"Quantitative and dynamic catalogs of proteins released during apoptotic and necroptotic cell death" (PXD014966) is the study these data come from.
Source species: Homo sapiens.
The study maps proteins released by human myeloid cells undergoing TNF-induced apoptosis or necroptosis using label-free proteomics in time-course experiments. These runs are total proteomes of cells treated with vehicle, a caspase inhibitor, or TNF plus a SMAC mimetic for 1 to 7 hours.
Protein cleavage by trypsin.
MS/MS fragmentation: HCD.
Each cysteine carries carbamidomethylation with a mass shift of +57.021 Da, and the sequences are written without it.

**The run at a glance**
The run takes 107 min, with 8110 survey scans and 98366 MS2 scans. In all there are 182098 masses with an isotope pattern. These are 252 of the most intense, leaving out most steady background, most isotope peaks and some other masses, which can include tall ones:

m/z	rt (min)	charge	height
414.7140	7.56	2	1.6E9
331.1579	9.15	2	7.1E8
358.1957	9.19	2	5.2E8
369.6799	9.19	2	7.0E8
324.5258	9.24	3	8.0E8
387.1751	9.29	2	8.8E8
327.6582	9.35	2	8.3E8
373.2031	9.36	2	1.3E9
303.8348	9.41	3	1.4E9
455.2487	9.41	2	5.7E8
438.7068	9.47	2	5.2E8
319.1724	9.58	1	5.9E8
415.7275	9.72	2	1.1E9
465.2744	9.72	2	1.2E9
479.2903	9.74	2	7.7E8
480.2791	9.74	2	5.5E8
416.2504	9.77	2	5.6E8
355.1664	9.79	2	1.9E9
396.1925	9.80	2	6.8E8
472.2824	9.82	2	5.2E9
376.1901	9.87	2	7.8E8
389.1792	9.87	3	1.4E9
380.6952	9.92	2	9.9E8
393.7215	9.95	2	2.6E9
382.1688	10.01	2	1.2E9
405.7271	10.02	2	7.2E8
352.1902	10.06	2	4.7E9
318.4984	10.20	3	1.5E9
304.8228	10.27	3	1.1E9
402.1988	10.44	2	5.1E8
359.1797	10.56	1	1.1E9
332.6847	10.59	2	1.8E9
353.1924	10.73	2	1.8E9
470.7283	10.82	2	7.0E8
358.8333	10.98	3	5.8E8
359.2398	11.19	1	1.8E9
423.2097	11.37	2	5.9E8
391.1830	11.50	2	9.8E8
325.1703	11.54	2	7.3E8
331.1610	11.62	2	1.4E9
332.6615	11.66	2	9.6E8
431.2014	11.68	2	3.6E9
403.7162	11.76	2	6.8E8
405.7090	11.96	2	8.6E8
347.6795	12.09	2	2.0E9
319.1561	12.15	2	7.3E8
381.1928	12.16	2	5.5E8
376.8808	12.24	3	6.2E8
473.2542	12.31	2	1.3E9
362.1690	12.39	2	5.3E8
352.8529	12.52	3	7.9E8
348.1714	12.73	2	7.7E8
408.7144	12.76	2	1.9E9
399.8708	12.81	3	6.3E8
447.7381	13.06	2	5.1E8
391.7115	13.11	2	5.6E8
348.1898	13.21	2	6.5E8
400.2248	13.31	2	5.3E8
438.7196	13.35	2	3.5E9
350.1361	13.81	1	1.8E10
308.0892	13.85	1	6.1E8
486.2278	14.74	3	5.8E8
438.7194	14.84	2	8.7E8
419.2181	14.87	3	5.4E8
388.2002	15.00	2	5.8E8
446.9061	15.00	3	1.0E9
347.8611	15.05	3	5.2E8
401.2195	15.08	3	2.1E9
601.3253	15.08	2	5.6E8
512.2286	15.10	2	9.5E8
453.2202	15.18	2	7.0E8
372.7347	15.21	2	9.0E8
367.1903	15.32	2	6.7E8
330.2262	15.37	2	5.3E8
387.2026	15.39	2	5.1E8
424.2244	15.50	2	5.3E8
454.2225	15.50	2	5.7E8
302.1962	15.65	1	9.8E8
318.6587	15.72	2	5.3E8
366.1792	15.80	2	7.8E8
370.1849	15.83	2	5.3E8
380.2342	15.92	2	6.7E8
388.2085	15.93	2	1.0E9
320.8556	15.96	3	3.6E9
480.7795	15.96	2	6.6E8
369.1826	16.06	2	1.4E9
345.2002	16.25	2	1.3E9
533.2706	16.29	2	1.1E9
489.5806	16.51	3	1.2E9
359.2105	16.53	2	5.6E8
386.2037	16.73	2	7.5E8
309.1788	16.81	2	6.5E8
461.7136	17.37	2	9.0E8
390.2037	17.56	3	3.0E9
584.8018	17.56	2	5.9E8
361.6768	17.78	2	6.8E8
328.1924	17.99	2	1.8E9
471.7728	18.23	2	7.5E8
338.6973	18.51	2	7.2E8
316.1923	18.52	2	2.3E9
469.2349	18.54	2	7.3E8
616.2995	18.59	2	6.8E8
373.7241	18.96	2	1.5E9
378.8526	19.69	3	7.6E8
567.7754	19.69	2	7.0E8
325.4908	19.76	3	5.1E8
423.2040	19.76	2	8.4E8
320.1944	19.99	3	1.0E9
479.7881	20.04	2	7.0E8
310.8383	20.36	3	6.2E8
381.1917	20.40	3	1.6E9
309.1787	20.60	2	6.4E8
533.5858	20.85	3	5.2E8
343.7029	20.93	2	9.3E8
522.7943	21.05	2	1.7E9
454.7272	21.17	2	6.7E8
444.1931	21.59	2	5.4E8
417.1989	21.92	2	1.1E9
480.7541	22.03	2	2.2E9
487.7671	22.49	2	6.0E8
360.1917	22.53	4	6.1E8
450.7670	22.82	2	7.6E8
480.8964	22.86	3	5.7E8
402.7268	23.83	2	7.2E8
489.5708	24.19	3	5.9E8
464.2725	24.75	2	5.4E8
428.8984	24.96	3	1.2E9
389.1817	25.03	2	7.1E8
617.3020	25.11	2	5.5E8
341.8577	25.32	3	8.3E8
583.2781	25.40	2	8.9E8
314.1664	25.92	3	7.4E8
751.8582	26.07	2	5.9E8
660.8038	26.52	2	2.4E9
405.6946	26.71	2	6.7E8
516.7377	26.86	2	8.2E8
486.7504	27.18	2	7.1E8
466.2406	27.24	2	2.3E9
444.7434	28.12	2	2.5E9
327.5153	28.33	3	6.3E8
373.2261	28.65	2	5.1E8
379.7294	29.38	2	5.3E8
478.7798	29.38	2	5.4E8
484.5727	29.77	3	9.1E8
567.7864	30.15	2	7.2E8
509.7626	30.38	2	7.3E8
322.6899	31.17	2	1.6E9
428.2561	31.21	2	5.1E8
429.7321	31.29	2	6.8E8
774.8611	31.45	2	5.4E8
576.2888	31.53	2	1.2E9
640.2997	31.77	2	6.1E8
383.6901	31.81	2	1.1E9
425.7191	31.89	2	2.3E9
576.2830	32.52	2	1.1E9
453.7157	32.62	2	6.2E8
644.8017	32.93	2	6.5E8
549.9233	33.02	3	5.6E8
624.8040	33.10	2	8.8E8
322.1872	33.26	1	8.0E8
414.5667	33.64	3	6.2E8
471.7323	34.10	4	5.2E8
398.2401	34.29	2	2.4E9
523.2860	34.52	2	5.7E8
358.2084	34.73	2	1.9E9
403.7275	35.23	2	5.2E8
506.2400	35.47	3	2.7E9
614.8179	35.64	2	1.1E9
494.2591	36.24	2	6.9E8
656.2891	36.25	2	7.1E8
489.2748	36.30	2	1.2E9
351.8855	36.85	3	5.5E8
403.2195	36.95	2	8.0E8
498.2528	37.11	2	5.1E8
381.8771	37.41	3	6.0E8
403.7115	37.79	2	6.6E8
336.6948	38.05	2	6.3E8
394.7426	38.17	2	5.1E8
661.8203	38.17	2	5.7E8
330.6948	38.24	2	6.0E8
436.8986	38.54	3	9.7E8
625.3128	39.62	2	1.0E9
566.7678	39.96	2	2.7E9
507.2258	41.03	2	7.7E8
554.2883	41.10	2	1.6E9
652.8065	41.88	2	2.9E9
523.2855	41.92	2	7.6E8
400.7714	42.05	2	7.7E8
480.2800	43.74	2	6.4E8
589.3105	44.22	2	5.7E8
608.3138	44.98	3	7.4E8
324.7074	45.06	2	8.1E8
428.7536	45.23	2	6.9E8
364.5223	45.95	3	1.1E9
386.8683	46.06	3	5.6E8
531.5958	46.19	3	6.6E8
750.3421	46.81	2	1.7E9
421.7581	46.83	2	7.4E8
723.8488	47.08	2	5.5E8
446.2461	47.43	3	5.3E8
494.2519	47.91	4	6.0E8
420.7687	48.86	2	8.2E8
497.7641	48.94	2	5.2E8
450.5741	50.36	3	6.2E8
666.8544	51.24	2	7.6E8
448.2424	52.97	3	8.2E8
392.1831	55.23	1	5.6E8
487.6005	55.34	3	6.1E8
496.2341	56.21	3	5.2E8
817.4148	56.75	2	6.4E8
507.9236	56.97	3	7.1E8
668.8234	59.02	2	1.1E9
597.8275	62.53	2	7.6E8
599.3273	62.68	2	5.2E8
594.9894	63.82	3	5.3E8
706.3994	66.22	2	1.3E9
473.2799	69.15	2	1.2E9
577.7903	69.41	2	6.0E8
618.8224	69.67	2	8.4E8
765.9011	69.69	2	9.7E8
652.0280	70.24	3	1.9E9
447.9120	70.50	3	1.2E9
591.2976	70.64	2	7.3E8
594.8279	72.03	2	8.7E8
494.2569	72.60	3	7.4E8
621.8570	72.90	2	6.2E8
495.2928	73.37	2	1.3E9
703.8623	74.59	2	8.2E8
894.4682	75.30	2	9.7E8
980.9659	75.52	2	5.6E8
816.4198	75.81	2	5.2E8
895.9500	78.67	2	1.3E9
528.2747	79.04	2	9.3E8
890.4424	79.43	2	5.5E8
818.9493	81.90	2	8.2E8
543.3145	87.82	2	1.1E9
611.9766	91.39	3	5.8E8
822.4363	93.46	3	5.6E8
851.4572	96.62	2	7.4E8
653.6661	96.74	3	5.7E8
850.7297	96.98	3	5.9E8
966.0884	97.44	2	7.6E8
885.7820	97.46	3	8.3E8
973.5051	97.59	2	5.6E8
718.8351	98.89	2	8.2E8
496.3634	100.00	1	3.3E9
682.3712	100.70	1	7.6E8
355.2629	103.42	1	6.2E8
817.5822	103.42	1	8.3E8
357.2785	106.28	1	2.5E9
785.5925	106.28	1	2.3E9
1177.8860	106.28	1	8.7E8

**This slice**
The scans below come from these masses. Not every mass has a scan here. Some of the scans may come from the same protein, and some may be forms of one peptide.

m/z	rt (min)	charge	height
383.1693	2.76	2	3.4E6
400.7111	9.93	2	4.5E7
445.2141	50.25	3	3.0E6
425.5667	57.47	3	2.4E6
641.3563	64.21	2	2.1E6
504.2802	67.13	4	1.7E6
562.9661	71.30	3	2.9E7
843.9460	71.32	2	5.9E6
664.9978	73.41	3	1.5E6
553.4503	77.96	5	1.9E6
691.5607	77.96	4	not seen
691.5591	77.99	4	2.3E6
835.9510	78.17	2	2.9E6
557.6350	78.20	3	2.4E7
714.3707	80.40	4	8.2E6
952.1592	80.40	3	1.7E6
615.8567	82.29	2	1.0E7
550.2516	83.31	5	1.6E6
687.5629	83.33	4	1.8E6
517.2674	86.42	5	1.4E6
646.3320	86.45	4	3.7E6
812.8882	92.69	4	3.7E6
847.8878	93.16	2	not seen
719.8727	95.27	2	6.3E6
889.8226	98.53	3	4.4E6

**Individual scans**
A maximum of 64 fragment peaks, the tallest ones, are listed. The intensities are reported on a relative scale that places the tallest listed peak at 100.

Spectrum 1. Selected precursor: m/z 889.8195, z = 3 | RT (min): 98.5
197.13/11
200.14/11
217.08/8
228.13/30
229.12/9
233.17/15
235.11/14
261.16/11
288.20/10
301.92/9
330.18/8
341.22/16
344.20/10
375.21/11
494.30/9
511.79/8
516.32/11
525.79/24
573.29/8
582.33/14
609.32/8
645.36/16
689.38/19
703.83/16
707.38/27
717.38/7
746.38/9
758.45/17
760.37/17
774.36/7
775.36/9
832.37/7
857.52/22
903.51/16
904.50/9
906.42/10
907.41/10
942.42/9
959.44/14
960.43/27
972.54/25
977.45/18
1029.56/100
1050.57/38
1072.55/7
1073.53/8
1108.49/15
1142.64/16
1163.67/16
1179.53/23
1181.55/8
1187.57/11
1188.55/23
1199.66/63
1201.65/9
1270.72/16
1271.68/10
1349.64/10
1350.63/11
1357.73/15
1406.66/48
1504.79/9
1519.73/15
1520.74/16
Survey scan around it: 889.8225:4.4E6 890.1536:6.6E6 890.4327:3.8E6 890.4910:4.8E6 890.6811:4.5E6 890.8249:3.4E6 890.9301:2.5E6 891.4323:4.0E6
Top candidate: LQQHSIPVFIFSAGIGDVLEEVIR (confidence 0.99)
Protein: Cytosolic 5'-nucleotidase 3A (NT5C3A, Q9H0P0)
Peak labels:
m/z 197.13: internal PV
m/z 228.13: internal GIG
m/z 229.12: internal EV
m/z 233.17: internal FI-CO
m/z 235.11: internal FS
m/z 261.16: internal FI
m/z 288.20: y2
m/z 344.20: internal PVF
m/z 516.32: y4
m/z 525.79: b9++
m/z 582.33: b10++
m/z 645.36: y5
m/z 689.38: b6-H2O
m/z 707.38: b6
m/z 758.45: y6
m/z 857.52: y7
m/z 903.51: b8
m/z 972.54: y8
m/z 1029.56: y9
m/z 1050.57: b9
m/z 1142.64: y10
m/z 1163.67: b10
m/z 1199.66: y11
m/z 1270.72: y12
m/z 1357.73: y13
m/z 1504.79: y14
Probable second peptide in the scan: KLDTNSDGQLDFSEFLNLIGGLAMACHDSFLK (4+), giving y4 494.30, y5 609.32, y6 746.38, b7 774.36, y7 906.42, b9 959.44, y8 977.45, y9 1108.49, y10 1179.53, y12 1349.64, y13 1406.66

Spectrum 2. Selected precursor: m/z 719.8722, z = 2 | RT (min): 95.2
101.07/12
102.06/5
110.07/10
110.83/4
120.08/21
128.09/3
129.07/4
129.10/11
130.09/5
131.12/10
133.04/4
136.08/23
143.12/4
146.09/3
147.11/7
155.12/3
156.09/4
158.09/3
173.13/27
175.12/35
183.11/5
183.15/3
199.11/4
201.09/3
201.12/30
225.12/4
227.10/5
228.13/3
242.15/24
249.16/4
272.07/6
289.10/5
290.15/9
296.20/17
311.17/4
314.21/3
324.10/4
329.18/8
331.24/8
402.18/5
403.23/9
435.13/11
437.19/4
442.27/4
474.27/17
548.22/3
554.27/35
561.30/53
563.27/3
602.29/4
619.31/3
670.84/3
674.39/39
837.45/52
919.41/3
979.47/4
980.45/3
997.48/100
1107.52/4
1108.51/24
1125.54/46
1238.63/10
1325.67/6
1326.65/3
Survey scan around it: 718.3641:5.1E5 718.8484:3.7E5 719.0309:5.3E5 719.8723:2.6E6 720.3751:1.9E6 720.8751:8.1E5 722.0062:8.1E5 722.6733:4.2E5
Top candidate: LSIQCYLSALDR (confidence 0.99)
Protein: Hydroxymethylglutaryl-CoA synthase, cytoplasmic (HMGCS1, Q01581)
Peak labels:
m/z 101.07: immonium Q
m/z 133.04: immonium C(cam)
m/z 136.08: immonium Y
m/z 158.09: y1-NH3
m/z 173.13: a2
m/z 175.12: y1
m/z 183.11: b2-H2O
m/z 201.12: b2
m/z 242.15: internal IQ
m/z 289.10: internal QC
m/z 290.15: y2
m/z 296.20: b3-H2O
m/z 314.21: b3
m/z 324.10: internal CY
m/z 329.18: y6-NH3++
m/z 402.18: internal IQC
m/z 403.23: y3
m/z 437.19: internal CYL
m/z 442.27: b4
m/z 474.27: y4
m/z 554.27: y9-H2O++
m/z 561.30: y5
m/z 563.27: y9++
m/z 602.29: b5
m/z 674.39: y6
m/z 837.45: y7
m/z 979.47: y8-H2O
m/z 980.45: y8-NH3
m/z 997.48: y8
m/z 1107.52: y9-H2O
m/z 1108.51: y9-NH3
m/z 1125.54: y9
m/z 1238.63: y10

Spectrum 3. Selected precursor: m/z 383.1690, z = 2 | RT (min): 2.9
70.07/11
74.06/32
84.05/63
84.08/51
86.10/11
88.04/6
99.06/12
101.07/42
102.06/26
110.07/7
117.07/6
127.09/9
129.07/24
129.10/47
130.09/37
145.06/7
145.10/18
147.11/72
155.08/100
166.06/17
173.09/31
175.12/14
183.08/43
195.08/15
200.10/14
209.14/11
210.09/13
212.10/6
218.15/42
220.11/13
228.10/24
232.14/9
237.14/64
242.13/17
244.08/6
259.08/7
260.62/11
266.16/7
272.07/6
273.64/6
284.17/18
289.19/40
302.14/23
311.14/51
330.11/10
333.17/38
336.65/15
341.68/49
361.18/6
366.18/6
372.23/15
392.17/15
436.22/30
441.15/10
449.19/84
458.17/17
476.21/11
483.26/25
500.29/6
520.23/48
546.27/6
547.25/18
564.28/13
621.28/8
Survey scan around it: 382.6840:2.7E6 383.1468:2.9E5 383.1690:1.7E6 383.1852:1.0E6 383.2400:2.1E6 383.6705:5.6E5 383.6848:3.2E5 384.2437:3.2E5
Top candidate: GSTAGGCR (confidence 0.98)
Protein: Calpain-2 catalytic subunit (CAPN2, P17655) (or a close relative)
Peak labels:
m/z 74.06: immonium T
m/z 117.07: a2
m/z 145.06: b2
m/z 175.12: y1
m/z 228.10: b3-H2O
m/z 260.62: y5++
m/z 302.14: y6-H2O++
m/z 392.17: y3
m/z 449.19: y4
m/z 520.23: y5
m/z 621.28: y6

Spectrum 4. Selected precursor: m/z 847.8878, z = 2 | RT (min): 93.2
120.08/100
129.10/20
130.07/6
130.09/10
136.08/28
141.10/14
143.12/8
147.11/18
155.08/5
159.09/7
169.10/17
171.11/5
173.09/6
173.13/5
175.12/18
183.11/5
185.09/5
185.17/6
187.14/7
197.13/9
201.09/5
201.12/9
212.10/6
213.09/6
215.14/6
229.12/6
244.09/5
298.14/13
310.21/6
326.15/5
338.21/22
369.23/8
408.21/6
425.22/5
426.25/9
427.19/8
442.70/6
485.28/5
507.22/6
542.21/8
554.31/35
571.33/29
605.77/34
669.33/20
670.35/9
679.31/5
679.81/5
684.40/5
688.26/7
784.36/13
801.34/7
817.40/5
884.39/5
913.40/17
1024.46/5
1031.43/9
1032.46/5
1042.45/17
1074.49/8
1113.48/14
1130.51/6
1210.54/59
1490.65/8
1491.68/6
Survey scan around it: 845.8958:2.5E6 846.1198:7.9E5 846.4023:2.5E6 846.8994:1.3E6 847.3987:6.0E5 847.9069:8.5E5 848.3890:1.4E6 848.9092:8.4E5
Top candidate: no confident match

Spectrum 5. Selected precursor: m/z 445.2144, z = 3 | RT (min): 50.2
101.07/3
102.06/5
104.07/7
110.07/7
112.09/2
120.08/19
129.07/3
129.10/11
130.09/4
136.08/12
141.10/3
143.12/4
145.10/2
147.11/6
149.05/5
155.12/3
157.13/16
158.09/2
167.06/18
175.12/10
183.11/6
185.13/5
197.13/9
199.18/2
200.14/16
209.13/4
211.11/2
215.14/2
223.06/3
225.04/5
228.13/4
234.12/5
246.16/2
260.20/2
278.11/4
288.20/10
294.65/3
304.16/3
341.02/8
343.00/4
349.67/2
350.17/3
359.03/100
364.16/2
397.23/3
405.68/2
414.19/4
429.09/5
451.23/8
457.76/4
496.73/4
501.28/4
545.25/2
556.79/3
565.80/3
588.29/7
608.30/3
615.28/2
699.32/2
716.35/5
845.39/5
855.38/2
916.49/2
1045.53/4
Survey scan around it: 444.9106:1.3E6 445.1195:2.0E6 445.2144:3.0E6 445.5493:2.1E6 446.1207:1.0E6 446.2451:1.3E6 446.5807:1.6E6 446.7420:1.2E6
Top candidate: NLNFEQHFER (confidence 0.99)
Protein: AT-rich interactive domain-containing protein 4A (ARID4A, P29374)
Peak labels:
m/z 101.07: immonium Q
m/z 102.06: immonium E
m/z 110.07: immonium H
m/z 112.09: immonium R-NH3
m/z 120.08: immonium F
m/z 158.09: y1-NH3
m/z 175.12: y1
m/z 200.14: a2
m/z 211.11: b2-NH3
m/z 228.13: b2
m/z 294.65: y4++
m/z 304.16: y2
m/z 349.67: y5-H2O++
m/z 350.17: y5-NH3++
m/z 414.19: y6-H2O++
m/z 451.23: y3
m/z 496.73: y7++
m/z 588.29: y4
m/z 699.32: y5-NH3
m/z 716.35: y5
m/z 845.39: y6

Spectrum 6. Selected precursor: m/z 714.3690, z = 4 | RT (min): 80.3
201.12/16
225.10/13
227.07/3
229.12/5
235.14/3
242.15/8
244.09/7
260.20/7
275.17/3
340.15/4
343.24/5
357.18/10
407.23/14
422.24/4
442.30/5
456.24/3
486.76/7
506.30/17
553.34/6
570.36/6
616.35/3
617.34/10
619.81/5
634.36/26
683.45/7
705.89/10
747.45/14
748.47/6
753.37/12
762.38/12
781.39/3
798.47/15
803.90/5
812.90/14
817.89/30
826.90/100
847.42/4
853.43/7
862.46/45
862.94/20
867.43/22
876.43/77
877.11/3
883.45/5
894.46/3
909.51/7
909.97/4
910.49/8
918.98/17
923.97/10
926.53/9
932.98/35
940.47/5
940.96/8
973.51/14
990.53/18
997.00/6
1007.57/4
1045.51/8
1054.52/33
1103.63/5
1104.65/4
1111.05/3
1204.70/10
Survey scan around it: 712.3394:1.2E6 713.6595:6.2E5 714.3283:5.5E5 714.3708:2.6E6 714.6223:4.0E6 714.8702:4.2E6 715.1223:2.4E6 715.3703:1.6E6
Top candidate: EVADEVTRPRPSGEEVLQDIQVM[Oxidation]LK (confidence 0.90)
Protein: DNA replication licensing factor MCM5 (MCM5, P33992)
Peak labels:
m/z 201.12: a2
m/z 229.12: b2
m/z 242.15: internal LQ
m/z 244.09: internal QD
m/z 260.20: y2
m/z 343.24: y3-CH4SO
m/z 357.18: internal LQD
m/z 407.23: y3
m/z 442.30: y4-CH4SO
m/z 486.76: y8-H2O++
m/z 506.30: y4
m/z 570.36: y5-CH4SO
m/z 617.34: y5-NH3
m/z 634.36: y5
m/z 683.45: y6-CH4SO
m/z 747.45: y6
m/z 753.37: b14-H2O++
m/z 762.38: b14++
m/z 798.47: y7-CH4SO
m/z 817.89: b15-H2O++
m/z 826.90: b15++
m/z 867.43: b16-H2O++
m/z 876.43: b16++
m/z 923.97: b17-H2O++
m/z 926.53: y8-CH4SO
m/z 932.98: b17++
m/z 973.51: y8-NH3
m/z 990.53: y8
m/z 997.00: b18++
m/z 1045.51: b19-H2O++
m/z 1054.52: b19++
m/z 1111.05: b20++

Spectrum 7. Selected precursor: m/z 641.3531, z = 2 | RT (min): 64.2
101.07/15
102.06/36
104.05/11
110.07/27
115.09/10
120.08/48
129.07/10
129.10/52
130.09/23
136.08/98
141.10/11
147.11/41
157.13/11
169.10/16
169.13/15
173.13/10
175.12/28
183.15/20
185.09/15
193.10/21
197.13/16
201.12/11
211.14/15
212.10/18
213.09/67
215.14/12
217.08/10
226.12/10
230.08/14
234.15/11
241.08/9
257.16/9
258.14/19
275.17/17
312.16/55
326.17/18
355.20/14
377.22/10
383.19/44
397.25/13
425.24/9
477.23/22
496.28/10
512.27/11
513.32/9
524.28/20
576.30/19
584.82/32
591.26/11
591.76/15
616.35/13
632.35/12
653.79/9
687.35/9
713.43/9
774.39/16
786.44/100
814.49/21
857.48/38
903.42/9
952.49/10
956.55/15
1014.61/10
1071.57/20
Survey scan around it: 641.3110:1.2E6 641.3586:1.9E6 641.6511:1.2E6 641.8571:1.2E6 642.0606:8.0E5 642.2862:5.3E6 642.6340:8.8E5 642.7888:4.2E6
Top candidate: IPDVAPIVSDQK (confidence 0.90)
Protein: NK-tumor recognition protein (NKTR, P30414)
Peak labels:
m/z 101.07: immonium Q
m/z 129.10: y1-H2O
m/z 130.09: y1-NH3
m/z 147.11: y1
m/z 183.15: a2
m/z 211.14: b2
m/z 257.16: y2-H2O
m/z 258.14: y2-NH3
m/z 275.17: y2
m/z 312.16: internal PDV
m/z 326.17: b3
m/z 383.19: internal PDVA
m/z 397.25: a4
m/z 425.24: b4
m/z 477.23: y4
m/z 496.28: b5
m/z 512.27: internal PIVSD
m/z 576.30: y5
m/z 584.82: y11++
m/z 632.35: parent-H2O++
m/z 786.44: y7
m/z 857.48: y8
m/z 956.55: y9
m/z 1071.57: y10

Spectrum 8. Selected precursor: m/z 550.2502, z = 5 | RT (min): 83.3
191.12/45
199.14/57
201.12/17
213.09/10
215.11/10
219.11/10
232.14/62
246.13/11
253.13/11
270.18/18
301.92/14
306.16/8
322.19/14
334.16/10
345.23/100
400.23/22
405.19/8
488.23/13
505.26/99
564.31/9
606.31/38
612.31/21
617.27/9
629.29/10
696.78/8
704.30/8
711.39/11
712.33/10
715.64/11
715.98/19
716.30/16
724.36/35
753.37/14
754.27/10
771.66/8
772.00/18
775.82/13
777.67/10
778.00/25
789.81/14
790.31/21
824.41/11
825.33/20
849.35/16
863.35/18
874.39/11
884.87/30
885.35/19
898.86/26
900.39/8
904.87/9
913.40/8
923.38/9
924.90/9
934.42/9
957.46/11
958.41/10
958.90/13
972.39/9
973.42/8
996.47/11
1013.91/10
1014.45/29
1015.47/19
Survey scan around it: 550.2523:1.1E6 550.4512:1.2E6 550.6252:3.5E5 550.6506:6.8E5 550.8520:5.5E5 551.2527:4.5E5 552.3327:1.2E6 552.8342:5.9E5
Top candidate: VVAFWMEHSHDQEHGGFFTCLGR (confidence 0.99)
Protein: N-acylglucosamine 2-epimerase (RENBP, P51606)
Peak labels:
m/z 191.12: internal AF-CO
m/z 199.14: b2
m/z 215.11: y2-NH3
m/z 219.11: internal AF
m/z 232.14: y2
m/z 253.13: y4++
m/z 270.18: b3
m/z 306.16: internal FW-CO
m/z 334.16: internal FW
m/z 345.23: y3
m/z 405.19: internal AFW
m/z 488.23: y4-NH3
m/z 505.26: y4
m/z 606.31: y5
m/z 715.64: y18+++
m/z 715.98: y18+++ 13C
m/z 753.37: y6
m/z 777.67: y19+++
m/z 778.00: y19+++ 13C
m/z 874.39: y15++
m/z 957.46: y8
m/z 996.47: y9-H2O

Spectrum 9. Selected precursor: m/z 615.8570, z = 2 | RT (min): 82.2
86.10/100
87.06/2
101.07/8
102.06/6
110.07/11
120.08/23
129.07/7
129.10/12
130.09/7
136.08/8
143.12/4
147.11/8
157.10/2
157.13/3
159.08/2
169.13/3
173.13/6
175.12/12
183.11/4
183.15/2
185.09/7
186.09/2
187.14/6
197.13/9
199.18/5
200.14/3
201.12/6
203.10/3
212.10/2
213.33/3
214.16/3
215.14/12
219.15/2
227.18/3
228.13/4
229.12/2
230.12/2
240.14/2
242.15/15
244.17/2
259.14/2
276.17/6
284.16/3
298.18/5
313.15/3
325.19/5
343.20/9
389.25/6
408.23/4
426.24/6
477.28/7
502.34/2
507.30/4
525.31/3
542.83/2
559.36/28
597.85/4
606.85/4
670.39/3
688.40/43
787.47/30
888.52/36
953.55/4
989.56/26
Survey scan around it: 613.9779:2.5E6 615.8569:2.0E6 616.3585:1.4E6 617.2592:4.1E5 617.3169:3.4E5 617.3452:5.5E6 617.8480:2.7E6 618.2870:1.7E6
Top candidate: GALTTVEGLITR (confidence 0.99)
Protein: Zinc finger protein ZPR1 (ZPR1, O75312)
Peak labels:
m/z 86.10: immonium L/I
m/z 101.07: a2
m/z 102.06: immonium E
m/z 129.07: b2
m/z 173.13: internal TV-CO
m/z 175.12: y1
m/z 183.11: internal TV-H2O
m/z 185.09: internal TT-H2O
m/z 187.14: internal LT-CO
m/z 197.13: internal LT-H2O
m/z 199.18: internal LI-CO
m/z 201.12: internal TV
m/z 203.10: internal TT
m/z 214.16: a3
m/z 215.14: internal LT
m/z 227.18: internal LI
m/z 229.12: internal VE
m/z 242.15: b3
m/z 259.14: y2-NH3
m/z 276.17: y2
m/z 325.19: b4-H2O
m/z 343.20: b4
m/z 389.25: y3
m/z 426.24: b5-H2O
m/z 502.34: y4
m/z 525.31: b6-H2O
m/z 542.83: y10-H2O++
m/z 559.36: y5
m/z 606.85: parent-H2O++
m/z 670.39: y6-H2O
m/z 688.40: y6
m/z 787.47: y7
m/z 888.52: y8
m/z 989.56: y9

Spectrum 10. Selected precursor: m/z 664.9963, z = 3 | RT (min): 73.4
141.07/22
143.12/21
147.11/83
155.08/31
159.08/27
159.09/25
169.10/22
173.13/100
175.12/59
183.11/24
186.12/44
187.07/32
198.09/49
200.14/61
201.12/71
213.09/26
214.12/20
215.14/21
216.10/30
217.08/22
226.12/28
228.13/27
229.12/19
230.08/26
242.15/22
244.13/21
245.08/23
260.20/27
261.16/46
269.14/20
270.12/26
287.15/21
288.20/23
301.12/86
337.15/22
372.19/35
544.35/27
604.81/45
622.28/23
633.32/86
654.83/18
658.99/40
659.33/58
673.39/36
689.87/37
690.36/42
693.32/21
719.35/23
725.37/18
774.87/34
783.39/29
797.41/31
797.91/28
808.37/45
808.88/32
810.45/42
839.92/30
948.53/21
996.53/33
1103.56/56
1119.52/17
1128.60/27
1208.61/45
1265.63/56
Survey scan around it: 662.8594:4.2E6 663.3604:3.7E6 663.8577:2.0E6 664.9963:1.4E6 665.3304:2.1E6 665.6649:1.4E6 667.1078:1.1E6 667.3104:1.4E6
Top candidate: ADNVGSALGPDWHEGLNLK (confidence 0.99)
Protein: Pyridine nucleotide-disulfide oxidoreductase domain-containing protein 1 (PYROXD1, Q8WU10)
Peak labels:
m/z 147.11: y1
m/z 159.08: a2
m/z 159.09: immonium W
m/z 187.07: b2
m/z 198.09: internal GSA-H2O
m/z 216.10: internal GSA
m/z 226.12: internal VGS-H2O
m/z 242.15: internal ALG
m/z 244.13: internal VGS
m/z 260.20: y2
m/z 301.12: b3
m/z 544.35: y5
m/z 604.81: y10++
m/z 633.32: y11++
m/z 658.99: parent-H2O+++
m/z 659.33: parent-NH3+++
m/z 673.39: y6
m/z 689.87: y12++
m/z 725.37: y13++
m/z 797.41: y15++
m/z 810.45: y7
m/z 996.53: y8
m/z 1208.61: y10
m/z 1265.63: y11

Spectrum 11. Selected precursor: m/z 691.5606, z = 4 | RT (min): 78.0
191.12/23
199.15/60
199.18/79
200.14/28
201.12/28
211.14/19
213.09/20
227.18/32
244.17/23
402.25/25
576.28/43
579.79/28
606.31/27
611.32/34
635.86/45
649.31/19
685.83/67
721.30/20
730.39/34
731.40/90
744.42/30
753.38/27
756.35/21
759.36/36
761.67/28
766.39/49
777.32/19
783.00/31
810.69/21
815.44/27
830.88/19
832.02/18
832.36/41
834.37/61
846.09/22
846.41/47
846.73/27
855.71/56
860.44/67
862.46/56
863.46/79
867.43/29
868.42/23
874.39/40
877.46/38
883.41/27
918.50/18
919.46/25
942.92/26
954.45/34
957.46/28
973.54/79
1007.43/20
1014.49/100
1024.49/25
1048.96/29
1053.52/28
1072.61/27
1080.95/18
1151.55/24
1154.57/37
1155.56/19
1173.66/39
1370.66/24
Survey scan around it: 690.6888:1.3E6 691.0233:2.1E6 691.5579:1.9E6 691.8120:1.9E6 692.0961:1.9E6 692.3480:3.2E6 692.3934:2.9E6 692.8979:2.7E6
Against scan 8, the neutral mass is about 16.00 Da heavier. Recurring here: that scan's b2, y5, y6, y8 and y15++. Shifted by that mass, divided by the ion's charge: that scan's y19+++ to 783.00.
Top candidate: VVAFWM[Oxidation]EHSHDQEHGGFFTCLGR (confidence 0.99)
Protein: N-acylglucosamine 2-epimerase (RENBP, P51606)
Peak labels:
m/z 199.15: b2
m/z 576.28: y10++
m/z 606.31: y5
m/z 753.38: y6
m/z 783.00: y19+++
m/z 830.88: y14++
m/z 832.02: y20+++
m/z 832.36: y20+++ 13C
m/z 855.71: y21+++
m/z 874.39: y15++
m/z 883.41: y7-NH3
m/z 942.92: y16++
m/z 957.46: y8
m/z 1007.43: y17++
m/z 1014.49: y9
m/z 1048.96: y18-CH4SO++
m/z 1080.95: y18++
m/z 1151.55: y10
Probable second peptide in the scan: LPTVLESELVQR (2+), giving b2 211.14, y3 402.25, y8 973.54, y9 1072.61, y10 1173.66

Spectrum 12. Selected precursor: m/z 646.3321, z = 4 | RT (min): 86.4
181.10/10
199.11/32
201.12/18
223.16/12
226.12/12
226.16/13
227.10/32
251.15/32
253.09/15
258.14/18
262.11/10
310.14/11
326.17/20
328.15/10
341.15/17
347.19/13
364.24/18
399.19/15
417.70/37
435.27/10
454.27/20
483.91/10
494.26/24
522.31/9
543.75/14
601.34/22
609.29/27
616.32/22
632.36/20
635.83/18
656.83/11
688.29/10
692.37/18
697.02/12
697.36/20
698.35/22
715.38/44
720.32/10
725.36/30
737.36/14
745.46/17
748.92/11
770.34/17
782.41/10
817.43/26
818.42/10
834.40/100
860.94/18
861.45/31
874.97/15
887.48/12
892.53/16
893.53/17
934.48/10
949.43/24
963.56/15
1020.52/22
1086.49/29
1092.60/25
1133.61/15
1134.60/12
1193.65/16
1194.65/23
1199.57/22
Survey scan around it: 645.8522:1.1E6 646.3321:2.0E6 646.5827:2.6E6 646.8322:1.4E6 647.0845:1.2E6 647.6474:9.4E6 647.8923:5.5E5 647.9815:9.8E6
Top candidate: KPEVFNFSAIHLIHDPQDFAEK (confidence 0.99)
Protein: Protein SDA1 homolog (SDAD1, Q9NVU7)
Peak labels:
m/z 199.11: internal PE-CO
m/z 223.16: internal IH-CO
m/z 226.12: internal PQ
m/z 226.16: b2
m/z 227.10: internal PE
m/z 251.15: internal IH
m/z 253.09: internal HD
m/z 258.14: y2-H2O
m/z 326.17: internal PEV
m/z 341.15: internal DPQ
m/z 347.19: y3
m/z 364.24: internal IHL
m/z 417.70: y7++
m/z 435.27: internal AIHL
m/z 454.27: b4
m/z 483.91: y12+++
m/z 494.26: y4
m/z 543.75: y9++
m/z 601.34: b5
m/z 609.29: y5
m/z 635.83: b11++
m/z 656.83: y11++
m/z 688.29: internal PQDFAE
m/z 692.37: b12++
m/z 697.02: b18+++
m/z 697.36: b6-H2O
m/z 698.35: b6-NH3
m/z 715.38: b6
m/z 720.32: y6-NH3
m/z 725.36: y12++
m/z 737.36: y6
m/z 748.92: b13++
m/z 817.43: y14++
m/z 834.40: y7
m/z 860.94: y15++
m/z 861.45: y15++ 13C
m/z 874.97: b15++
m/z 934.48: y16++
m/z 949.43: y8
m/z 1020.52: b9
m/z 1086.49: y9
m/z 1133.61: b10
m/z 1199.57: y10

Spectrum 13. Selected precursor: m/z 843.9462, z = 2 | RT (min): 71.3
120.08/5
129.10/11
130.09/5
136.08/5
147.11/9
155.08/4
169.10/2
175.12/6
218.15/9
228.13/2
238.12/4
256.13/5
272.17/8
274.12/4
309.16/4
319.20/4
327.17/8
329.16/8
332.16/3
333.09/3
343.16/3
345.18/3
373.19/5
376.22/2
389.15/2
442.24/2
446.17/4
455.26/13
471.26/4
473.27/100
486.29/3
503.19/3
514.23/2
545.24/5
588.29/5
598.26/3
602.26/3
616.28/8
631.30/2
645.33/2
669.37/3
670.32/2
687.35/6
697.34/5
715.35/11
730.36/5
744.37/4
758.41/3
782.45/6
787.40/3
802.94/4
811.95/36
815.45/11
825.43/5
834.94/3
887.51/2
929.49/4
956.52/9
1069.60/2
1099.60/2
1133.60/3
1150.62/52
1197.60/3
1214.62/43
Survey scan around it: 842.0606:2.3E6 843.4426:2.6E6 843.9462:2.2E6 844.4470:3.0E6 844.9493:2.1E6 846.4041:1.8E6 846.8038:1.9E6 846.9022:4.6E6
Top candidate: RGDINLLM[Oxidation]LGDPGTAK (confidence 0.99)
Protein: DNA replication licensing factor MCM5 (MCM5, P33992)
Peak labels:
m/z 129.10: y1-H2O
m/z 130.09: y1-NH3
m/z 147.11: y1
m/z 155.08: internal PG
m/z 218.15: y2
m/z 228.13: internal IN
m/z 238.12: internal PGT-H2O
m/z 256.13: internal PGT
m/z 319.20: y3
m/z 327.17: internal PGTA
m/z 329.16: b3
m/z 343.16: internal DIN
m/z 376.22: y4
m/z 442.24: b4
m/z 455.26: y5-H2O
m/z 473.27: y5
m/z 645.33: y7
m/z 669.37: b6
m/z 758.41: y8
m/z 782.45: b7
m/z 811.95: parent-CH4SO++
m/z 834.94: parent-H2O++
m/z 929.49: b8
m/z 1099.60: b10
m/z 1150.62: b11-CH4SO
m/z 1197.60: b11-NH3
m/z 1214.62: b11

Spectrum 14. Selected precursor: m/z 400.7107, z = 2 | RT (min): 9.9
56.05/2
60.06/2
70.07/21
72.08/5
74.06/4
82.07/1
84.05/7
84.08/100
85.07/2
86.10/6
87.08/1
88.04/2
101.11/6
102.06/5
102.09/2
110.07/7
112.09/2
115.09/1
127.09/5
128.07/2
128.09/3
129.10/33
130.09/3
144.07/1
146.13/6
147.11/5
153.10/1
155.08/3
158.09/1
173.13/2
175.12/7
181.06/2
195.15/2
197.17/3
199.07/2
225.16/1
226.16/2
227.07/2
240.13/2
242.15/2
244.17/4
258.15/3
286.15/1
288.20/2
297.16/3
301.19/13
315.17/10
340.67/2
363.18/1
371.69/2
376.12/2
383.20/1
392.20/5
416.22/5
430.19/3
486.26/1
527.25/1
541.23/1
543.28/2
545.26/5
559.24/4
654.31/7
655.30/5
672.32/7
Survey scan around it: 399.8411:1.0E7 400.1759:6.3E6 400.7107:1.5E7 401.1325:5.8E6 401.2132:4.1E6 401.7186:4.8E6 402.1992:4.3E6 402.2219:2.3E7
Top candidate: KELDAAPG (confidence 0.65)
Protein: Protein SDA1 homolog (SDAD1, Q9NVU7), if the peptide is right
Peak labels:
m/z 70.07: immonium P
m/z 84.05: immonium E-H2O
m/z 84.08: immonium K-NH3
m/z 86.10: immonium L/I
m/z 88.04: immonium D
m/z 101.11: a1
m/z 102.06: immonium E
m/z 155.08: y2-H2O
m/z 240.13: b2-H2O
m/z 258.15: b2
m/z 297.16: y4-H2O
m/z 315.17: y4
m/z 392.20: parent-NH3++
m/z 430.19: y5
m/z 486.26: b4
m/z 543.28: y6
m/z 654.31: y7-H2O
m/z 672.32: y7

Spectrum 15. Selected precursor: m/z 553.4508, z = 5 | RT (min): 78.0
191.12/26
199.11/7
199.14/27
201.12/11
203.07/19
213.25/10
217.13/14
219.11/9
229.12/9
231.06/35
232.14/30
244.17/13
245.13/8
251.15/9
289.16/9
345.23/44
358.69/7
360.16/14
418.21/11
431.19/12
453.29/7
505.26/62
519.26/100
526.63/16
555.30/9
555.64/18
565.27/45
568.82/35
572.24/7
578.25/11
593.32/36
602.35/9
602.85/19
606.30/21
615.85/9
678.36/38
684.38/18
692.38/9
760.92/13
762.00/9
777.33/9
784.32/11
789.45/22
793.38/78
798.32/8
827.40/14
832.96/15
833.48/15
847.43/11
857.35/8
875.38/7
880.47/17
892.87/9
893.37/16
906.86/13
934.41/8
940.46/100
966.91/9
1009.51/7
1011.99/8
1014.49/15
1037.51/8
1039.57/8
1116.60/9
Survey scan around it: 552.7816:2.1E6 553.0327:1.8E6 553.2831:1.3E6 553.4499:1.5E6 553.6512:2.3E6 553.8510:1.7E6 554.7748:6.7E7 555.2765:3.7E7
Same neutral mass as scan 11, in a different charge state and at about the same time. The peaks in common include scan 11's b2, y5 and y9.
Top candidate: VVAFWM[Oxidation]EHSHDQEHGGFFTCLGR (confidence 0.90)
Protein: N-acylglucosamine 2-epimerase (RENBP, P51606)
Peak labels:
m/z 199.14: b2
m/z 232.14: y2
m/z 345.23: y3
m/z 505.26: y4
m/z 606.30: y5
m/z 875.38: b14++
m/z 934.41: y16-NH3++
m/z 1014.49: y9

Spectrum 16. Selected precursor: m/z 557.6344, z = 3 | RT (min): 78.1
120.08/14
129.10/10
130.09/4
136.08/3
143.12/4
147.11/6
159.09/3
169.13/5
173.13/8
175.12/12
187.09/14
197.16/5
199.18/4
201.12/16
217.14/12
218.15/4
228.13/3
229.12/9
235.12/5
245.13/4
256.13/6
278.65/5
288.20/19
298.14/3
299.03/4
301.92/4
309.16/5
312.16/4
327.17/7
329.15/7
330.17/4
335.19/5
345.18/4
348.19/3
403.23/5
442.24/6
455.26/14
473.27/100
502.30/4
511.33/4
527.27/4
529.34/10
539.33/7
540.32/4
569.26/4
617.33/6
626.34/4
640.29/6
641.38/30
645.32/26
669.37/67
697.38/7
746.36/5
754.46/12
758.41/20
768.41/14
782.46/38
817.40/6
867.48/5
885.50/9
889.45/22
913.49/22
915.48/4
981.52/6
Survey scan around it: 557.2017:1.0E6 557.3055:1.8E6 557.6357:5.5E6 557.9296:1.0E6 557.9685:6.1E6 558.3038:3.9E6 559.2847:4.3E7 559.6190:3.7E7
Relative to scan 13, this peptide measures about 16.00 Da lighter. Recurring here: scan 13's b4, b6, b7, y1, y2, y5, y7 and y8. Moved by the same mass: scan 13's b8 to 913.49.
Top candidate: RGDINLLMLGDPGTAK (confidence 0.99)
Protein: DNA replication licensing factor MCM5 (MCM5, P33992)
Peak labels:
m/z 129.10: y1-H2O
m/z 130.09: y1-NH3
m/z 147.11: y1
m/z 201.12: y2-NH3
m/z 217.14: internal LM-CO
m/z 218.15: y2
m/z 228.13: y5-H2O++
m/z 229.12: internal DI
m/z 245.13: internal LM
m/z 256.13: internal PGT
m/z 278.65: b5++
m/z 327.17: internal PGTA
m/z 329.15: b3
m/z 335.19: b6++
m/z 442.24: b4
m/z 455.26: y5-H2O
m/z 473.27: y5
m/z 641.38: a6
m/z 645.32: y7
m/z 669.37: b6
m/z 754.46: a7
m/z 758.41: y8
m/z 782.46: b7
m/z 885.50: a8
m/z 889.45: y9
m/z 913.49: b8

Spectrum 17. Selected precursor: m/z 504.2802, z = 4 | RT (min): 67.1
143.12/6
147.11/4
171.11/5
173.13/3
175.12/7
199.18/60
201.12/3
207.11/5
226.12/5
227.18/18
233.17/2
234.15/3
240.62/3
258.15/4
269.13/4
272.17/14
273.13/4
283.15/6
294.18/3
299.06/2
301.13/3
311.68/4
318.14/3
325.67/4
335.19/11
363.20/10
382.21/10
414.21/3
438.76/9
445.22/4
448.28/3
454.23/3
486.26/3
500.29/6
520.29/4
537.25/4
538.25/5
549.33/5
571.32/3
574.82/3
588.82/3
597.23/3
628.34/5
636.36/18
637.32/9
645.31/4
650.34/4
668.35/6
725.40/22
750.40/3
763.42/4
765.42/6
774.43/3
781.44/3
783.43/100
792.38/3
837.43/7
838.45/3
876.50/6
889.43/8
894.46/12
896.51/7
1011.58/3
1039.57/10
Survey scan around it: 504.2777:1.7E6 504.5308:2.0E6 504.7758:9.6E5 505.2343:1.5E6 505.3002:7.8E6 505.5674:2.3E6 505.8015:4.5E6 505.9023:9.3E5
Top candidate: ARDHGLLIYHIPQVEPR (confidence 0.99)
Protein: Small ribosomal subunit protein mS40 (MRPS18B, Q9Y676)
Peak labels:
m/z 175.12: y1
m/z 240.62: b4++
m/z 269.13: b5++
m/z 272.17: y2
m/z 325.67: b6++
m/z 363.20: y6++
m/z 382.21: b7++
m/z 414.21: internal IYH
m/z 438.76: b8++
m/z 454.23: internal PQVE
m/z 500.29: y4
m/z 520.29: b9++
m/z 537.25: b5
m/z 588.82: b10++
m/z 628.34: y5
m/z 636.36: b11-H2O++
m/z 650.34: b6
m/z 725.40: y6
m/z 763.42: b7
m/z 876.50: b8
m/z 1011.58: a9
m/z 1039.57: b9
Probable second peptide in the scan: LGSLVDEFK (2+), giving y1 147.11, b2 171.11, b3 258.15, y2 294.18, y4 538.25, y5 637.32, y6 750.40, y7 837.43, y8 894.46

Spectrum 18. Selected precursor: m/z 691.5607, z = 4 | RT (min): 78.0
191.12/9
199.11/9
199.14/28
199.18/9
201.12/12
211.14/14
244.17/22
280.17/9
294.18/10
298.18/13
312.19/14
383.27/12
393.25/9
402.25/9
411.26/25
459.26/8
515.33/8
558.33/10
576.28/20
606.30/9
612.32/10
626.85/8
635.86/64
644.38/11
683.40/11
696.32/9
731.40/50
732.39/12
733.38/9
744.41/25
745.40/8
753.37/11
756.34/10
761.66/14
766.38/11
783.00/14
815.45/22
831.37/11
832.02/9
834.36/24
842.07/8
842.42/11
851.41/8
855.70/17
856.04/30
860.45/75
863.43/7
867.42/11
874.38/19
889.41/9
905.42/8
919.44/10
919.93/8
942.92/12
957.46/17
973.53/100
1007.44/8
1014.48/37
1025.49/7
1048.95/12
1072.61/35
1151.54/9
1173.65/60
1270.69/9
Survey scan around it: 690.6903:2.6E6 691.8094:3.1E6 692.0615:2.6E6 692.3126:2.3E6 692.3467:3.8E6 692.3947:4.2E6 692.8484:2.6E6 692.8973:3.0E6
Same precursor as scan 11 and at about the same time. The peaks in common include scan 11's y10, y10++, y15++, y16++, y17++, y19+++, y20+++ and y21+++.
Top candidate: VVAFWM[Oxidation]EHSHDQEHGGFFTCLGR (confidence 0.99)
Protein: N-acylglucosamine 2-epimerase (RENBP, P51606)
Peak labels:
m/z 199.14: b2
m/z 576.28: y10++
m/z 606.30: y5
m/z 696.32: y12-NH3++
m/z 753.37: y6
m/z 783.00: y19+++
m/z 832.02: y20+++
m/z 855.70: y21+++
m/z 856.04: y21+++ 13C
m/z 874.38: y15++
m/z 942.92: y16++
m/z 957.46: y8
m/z 1007.44: y17++
m/z 1014.48: y9
m/z 1151.54: y10
Probable second peptide in the scan: LPTVLESELVQR (2+), giving b2 211.14, b3 312.19, y3 402.25, b4 411.26, y4 515.33, y6 731.40, y7 860.45, y8 973.53, y9 1072.61, y10 1173.65

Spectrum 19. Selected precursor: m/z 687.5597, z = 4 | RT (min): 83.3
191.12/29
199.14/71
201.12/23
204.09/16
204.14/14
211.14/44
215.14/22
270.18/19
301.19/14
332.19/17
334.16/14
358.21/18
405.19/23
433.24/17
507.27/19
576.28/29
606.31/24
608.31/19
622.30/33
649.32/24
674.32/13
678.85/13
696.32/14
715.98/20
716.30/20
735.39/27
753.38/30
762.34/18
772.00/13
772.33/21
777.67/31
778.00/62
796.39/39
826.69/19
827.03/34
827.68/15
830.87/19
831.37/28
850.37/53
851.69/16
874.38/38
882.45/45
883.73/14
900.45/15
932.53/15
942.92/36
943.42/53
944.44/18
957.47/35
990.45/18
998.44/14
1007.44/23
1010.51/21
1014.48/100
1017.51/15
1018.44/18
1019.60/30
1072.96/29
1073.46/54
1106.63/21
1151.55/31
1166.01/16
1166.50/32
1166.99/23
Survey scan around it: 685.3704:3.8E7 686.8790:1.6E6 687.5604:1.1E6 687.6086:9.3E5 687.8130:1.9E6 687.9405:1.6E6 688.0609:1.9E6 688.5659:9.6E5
Same neutral mass as scan 8, in a different charge state and at about the same time. The peaks in common include scan 8's b2, b3, y5, y6, y8, y15++ and y19+++.
Top candidate: VVAFWMEHSHDQEHGGFFTCLGR (confidence 0.99)
Protein: N-acylglucosamine 2-epimerase (RENBP, P51606)
Peak labels:
m/z 199.14: b2
m/z 270.18: b3
m/z 405.19: internal AFW
m/z 576.28: y10++
m/z 606.31: y5
m/z 696.32: y12-NH3++
m/z 753.38: y6
m/z 762.34: y13++
m/z 777.67: y19+++
m/z 778.00: y19+++ 13C
m/z 826.69: y20+++
m/z 827.03: y20+++ 13C
m/z 830.87: y14++
m/z 831.37: y14++ 13C
m/z 850.37: y21+++
m/z 874.38: y15++
m/z 900.45: y7
m/z 942.92: y16++
m/z 943.42: y16++ 13C
m/z 957.47: y8
m/z 998.44: y17-H2O++
m/z 1007.44: y17++
m/z 1014.48: y9
m/z 1072.96: y18++
m/z 1073.46: y18++ 13C
m/z 1151.55: y10
m/z 1166.01: y19++
m/z 1166.50: y19++ 13C

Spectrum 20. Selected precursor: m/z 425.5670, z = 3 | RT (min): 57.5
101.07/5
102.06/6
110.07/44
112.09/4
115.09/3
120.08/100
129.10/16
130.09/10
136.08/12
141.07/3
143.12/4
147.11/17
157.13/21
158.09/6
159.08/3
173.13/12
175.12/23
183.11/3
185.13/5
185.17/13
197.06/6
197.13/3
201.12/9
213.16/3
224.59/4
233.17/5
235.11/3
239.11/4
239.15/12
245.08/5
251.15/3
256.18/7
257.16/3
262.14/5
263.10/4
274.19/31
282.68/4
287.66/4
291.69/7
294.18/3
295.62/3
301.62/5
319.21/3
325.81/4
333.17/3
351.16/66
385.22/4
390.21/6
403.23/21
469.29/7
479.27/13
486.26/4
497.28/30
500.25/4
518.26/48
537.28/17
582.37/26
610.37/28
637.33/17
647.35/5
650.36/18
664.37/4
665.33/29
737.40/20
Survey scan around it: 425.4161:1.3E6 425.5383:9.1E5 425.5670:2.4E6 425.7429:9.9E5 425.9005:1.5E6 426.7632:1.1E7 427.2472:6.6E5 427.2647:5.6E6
Top candidate: VRPGSLFDEVR (confidence 0.99)
Protein: NK-tumor recognition protein (NKTR, P30414)
Peak labels:
m/z 102.06: immonium E
m/z 112.09: immonium R-NH3
m/z 120.08: immonium F
m/z 158.09: y1-NH3
m/z 173.13: internal SL-CO
m/z 175.12: y1
m/z 183.11: internal SL-H2O
m/z 201.12: internal SL
m/z 235.11: internal FD-CO
m/z 239.15: b2-NH3
m/z 245.08: internal DE
m/z 256.18: b2
m/z 257.16: y2-NH3
m/z 263.10: internal FD
m/z 274.19: y2
m/z 333.17: y5++
m/z 385.22: y3-H2O
m/z 403.23: y3
m/z 469.29: a5
m/z 479.27: b5-H2O
m/z 497.28: b5
m/z 500.25: y4-H2O
m/z 518.26: y4
m/z 582.37: a6
m/z 610.37: b6
m/z 665.33: y5

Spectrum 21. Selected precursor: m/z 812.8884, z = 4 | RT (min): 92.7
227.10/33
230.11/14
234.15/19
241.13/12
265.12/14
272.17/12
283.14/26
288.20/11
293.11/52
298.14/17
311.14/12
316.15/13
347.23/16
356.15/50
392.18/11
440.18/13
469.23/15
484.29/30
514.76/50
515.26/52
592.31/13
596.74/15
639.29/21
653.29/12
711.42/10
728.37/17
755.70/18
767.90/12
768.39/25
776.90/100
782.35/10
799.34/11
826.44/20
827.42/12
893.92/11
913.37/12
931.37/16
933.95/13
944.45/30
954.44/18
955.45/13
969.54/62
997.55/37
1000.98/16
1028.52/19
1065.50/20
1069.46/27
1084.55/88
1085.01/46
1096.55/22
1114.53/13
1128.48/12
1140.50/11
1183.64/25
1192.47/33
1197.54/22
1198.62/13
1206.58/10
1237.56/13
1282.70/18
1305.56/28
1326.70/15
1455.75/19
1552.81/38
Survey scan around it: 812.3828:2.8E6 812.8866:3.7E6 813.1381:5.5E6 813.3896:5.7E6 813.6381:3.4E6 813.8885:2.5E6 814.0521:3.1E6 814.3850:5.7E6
Top candidate: MGEDM[Oxidation]HTIGFGIYEVPEELSGQTNIHLSK (confidence 0.70); alternatively M[Oxidation]GEDMHTIGFGIYEVPEELSGQTNIHLSK (confidence 0.15)
The site of the modification is ambiguous.
Protein: Calpain-2 catalytic subunit (CAPN2, P17655)
Peak labels, taking the likeliest candidate:
m/z 234.15: y2
m/z 347.23: y3
m/z 356.15: internal PEE
m/z 392.18: internal YEV
m/z 469.23: internal PEEL
m/z 484.29: y4
m/z 596.74: b11++
m/z 653.29: b12++
m/z 711.42: y6
m/z 728.37: y13++
m/z 767.90: y14-H2O++
m/z 768.39: y14-NH3++
m/z 776.90: y14++
m/z 799.34: b14++
m/z 826.44: y15++
m/z 913.37: b8-H2O
m/z 931.37: b8
m/z 997.55: y9
m/z 1128.48: b11-CH4SO
m/z 1192.47: b11
m/z 1305.56: b12
m/z 1326.70: y12
m/z 1455.75: y13
m/z 1552.81: y14
Probable second peptide in the scan: TGAIVDVPVGEELLGR (2+), giving b3 230.11, y9 969.54, y11 1183.64, y12 1282.70

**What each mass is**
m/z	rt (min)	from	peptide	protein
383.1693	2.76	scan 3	GSTAGGCR	CAPN2 (or a close relative)
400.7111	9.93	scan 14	KELDAAPG (uncertain)	SDAD1, if the peptide is right
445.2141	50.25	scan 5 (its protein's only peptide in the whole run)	NLNFEQHFER	ARID4A (rests on one peptide)
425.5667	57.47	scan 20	VRPGSLFDEVR	NKTR
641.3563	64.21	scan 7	IPDVAPIVSDQK	NKTR
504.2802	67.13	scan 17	ARDHGLLIYHIPQVEPR	MRPS18B
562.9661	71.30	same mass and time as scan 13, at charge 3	RGDINLLM[Oxidation]LGDPGTAK	MCM5
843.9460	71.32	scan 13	RGDINLLM[Oxidation]LGDPGTAK	MCM5
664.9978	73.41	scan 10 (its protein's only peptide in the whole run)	ADNVGSALGPDWHEGLNLK	PYROXD1 (rests on one peptide)
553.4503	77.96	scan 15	VVAFWM[Oxidation]EHSHDQEHGGFFTCLGR	RENBP
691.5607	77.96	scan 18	VVAFWM[Oxidation]EHSHDQEHGGFFTCLGR	RENBP
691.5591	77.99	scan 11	VVAFWM[Oxidation]EHSHDQEHGGFFTCLGR	RENBP
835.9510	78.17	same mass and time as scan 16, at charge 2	RGDINLLMLGDPGTAK	MCM5
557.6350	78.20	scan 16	RGDINLLMLGDPGTAK	MCM5
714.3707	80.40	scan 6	EVADEVTRPRPSGEEVLQDIQVM[Oxidation]LK	MCM5
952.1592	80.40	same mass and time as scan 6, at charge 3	EVADEVTRPRPSGEEVLQDIQVM[Oxidation]LK	MCM5
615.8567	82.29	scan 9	GALTTVEGLITR	ZPR1
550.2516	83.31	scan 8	VVAFWMEHSHDQEHGGFFTCLGR	RENBP
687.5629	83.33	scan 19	VVAFWMEHSHDQEHGGFFTCLGR	RENBP
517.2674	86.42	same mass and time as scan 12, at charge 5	KPEVFNFSAIHLIHDPQDFAEK	SDAD1
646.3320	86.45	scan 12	KPEVFNFSAIHLIHDPQDFAEK	SDAD1
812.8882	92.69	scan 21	MGEDM[Oxidation]HTIGFGIYEVPEELSGQTNIHLSK (site uncertain)	CAPN2
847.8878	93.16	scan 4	unknown	-
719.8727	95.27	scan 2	LSIQCYLSALDR	HMGCS1
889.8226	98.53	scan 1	LQQHSIPVFIFSAGIGDVLEEVIR	NT5C3A

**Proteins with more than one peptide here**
- Scans 3 and 21: 2 peptides of Calpain-2 catalytic subunit (CAPN2, P17655). These scans cover residues 368-375 and 422-450 of its 700 residues. 1 of the peptides could also come from a close relative.
- Scans 6, 13 and 16: 2 peptides of DNA replication licensing factor MCM5 (MCM5, P33992). These scans cover residues 105-129 and 372-387 of its 734 residues.
- Scans 7 and 20: 2 peptides of NK-tumor recognition protein (NKTR, P30414). These scans cover residues 312-323 and 1272-1282 of its 1462 residues.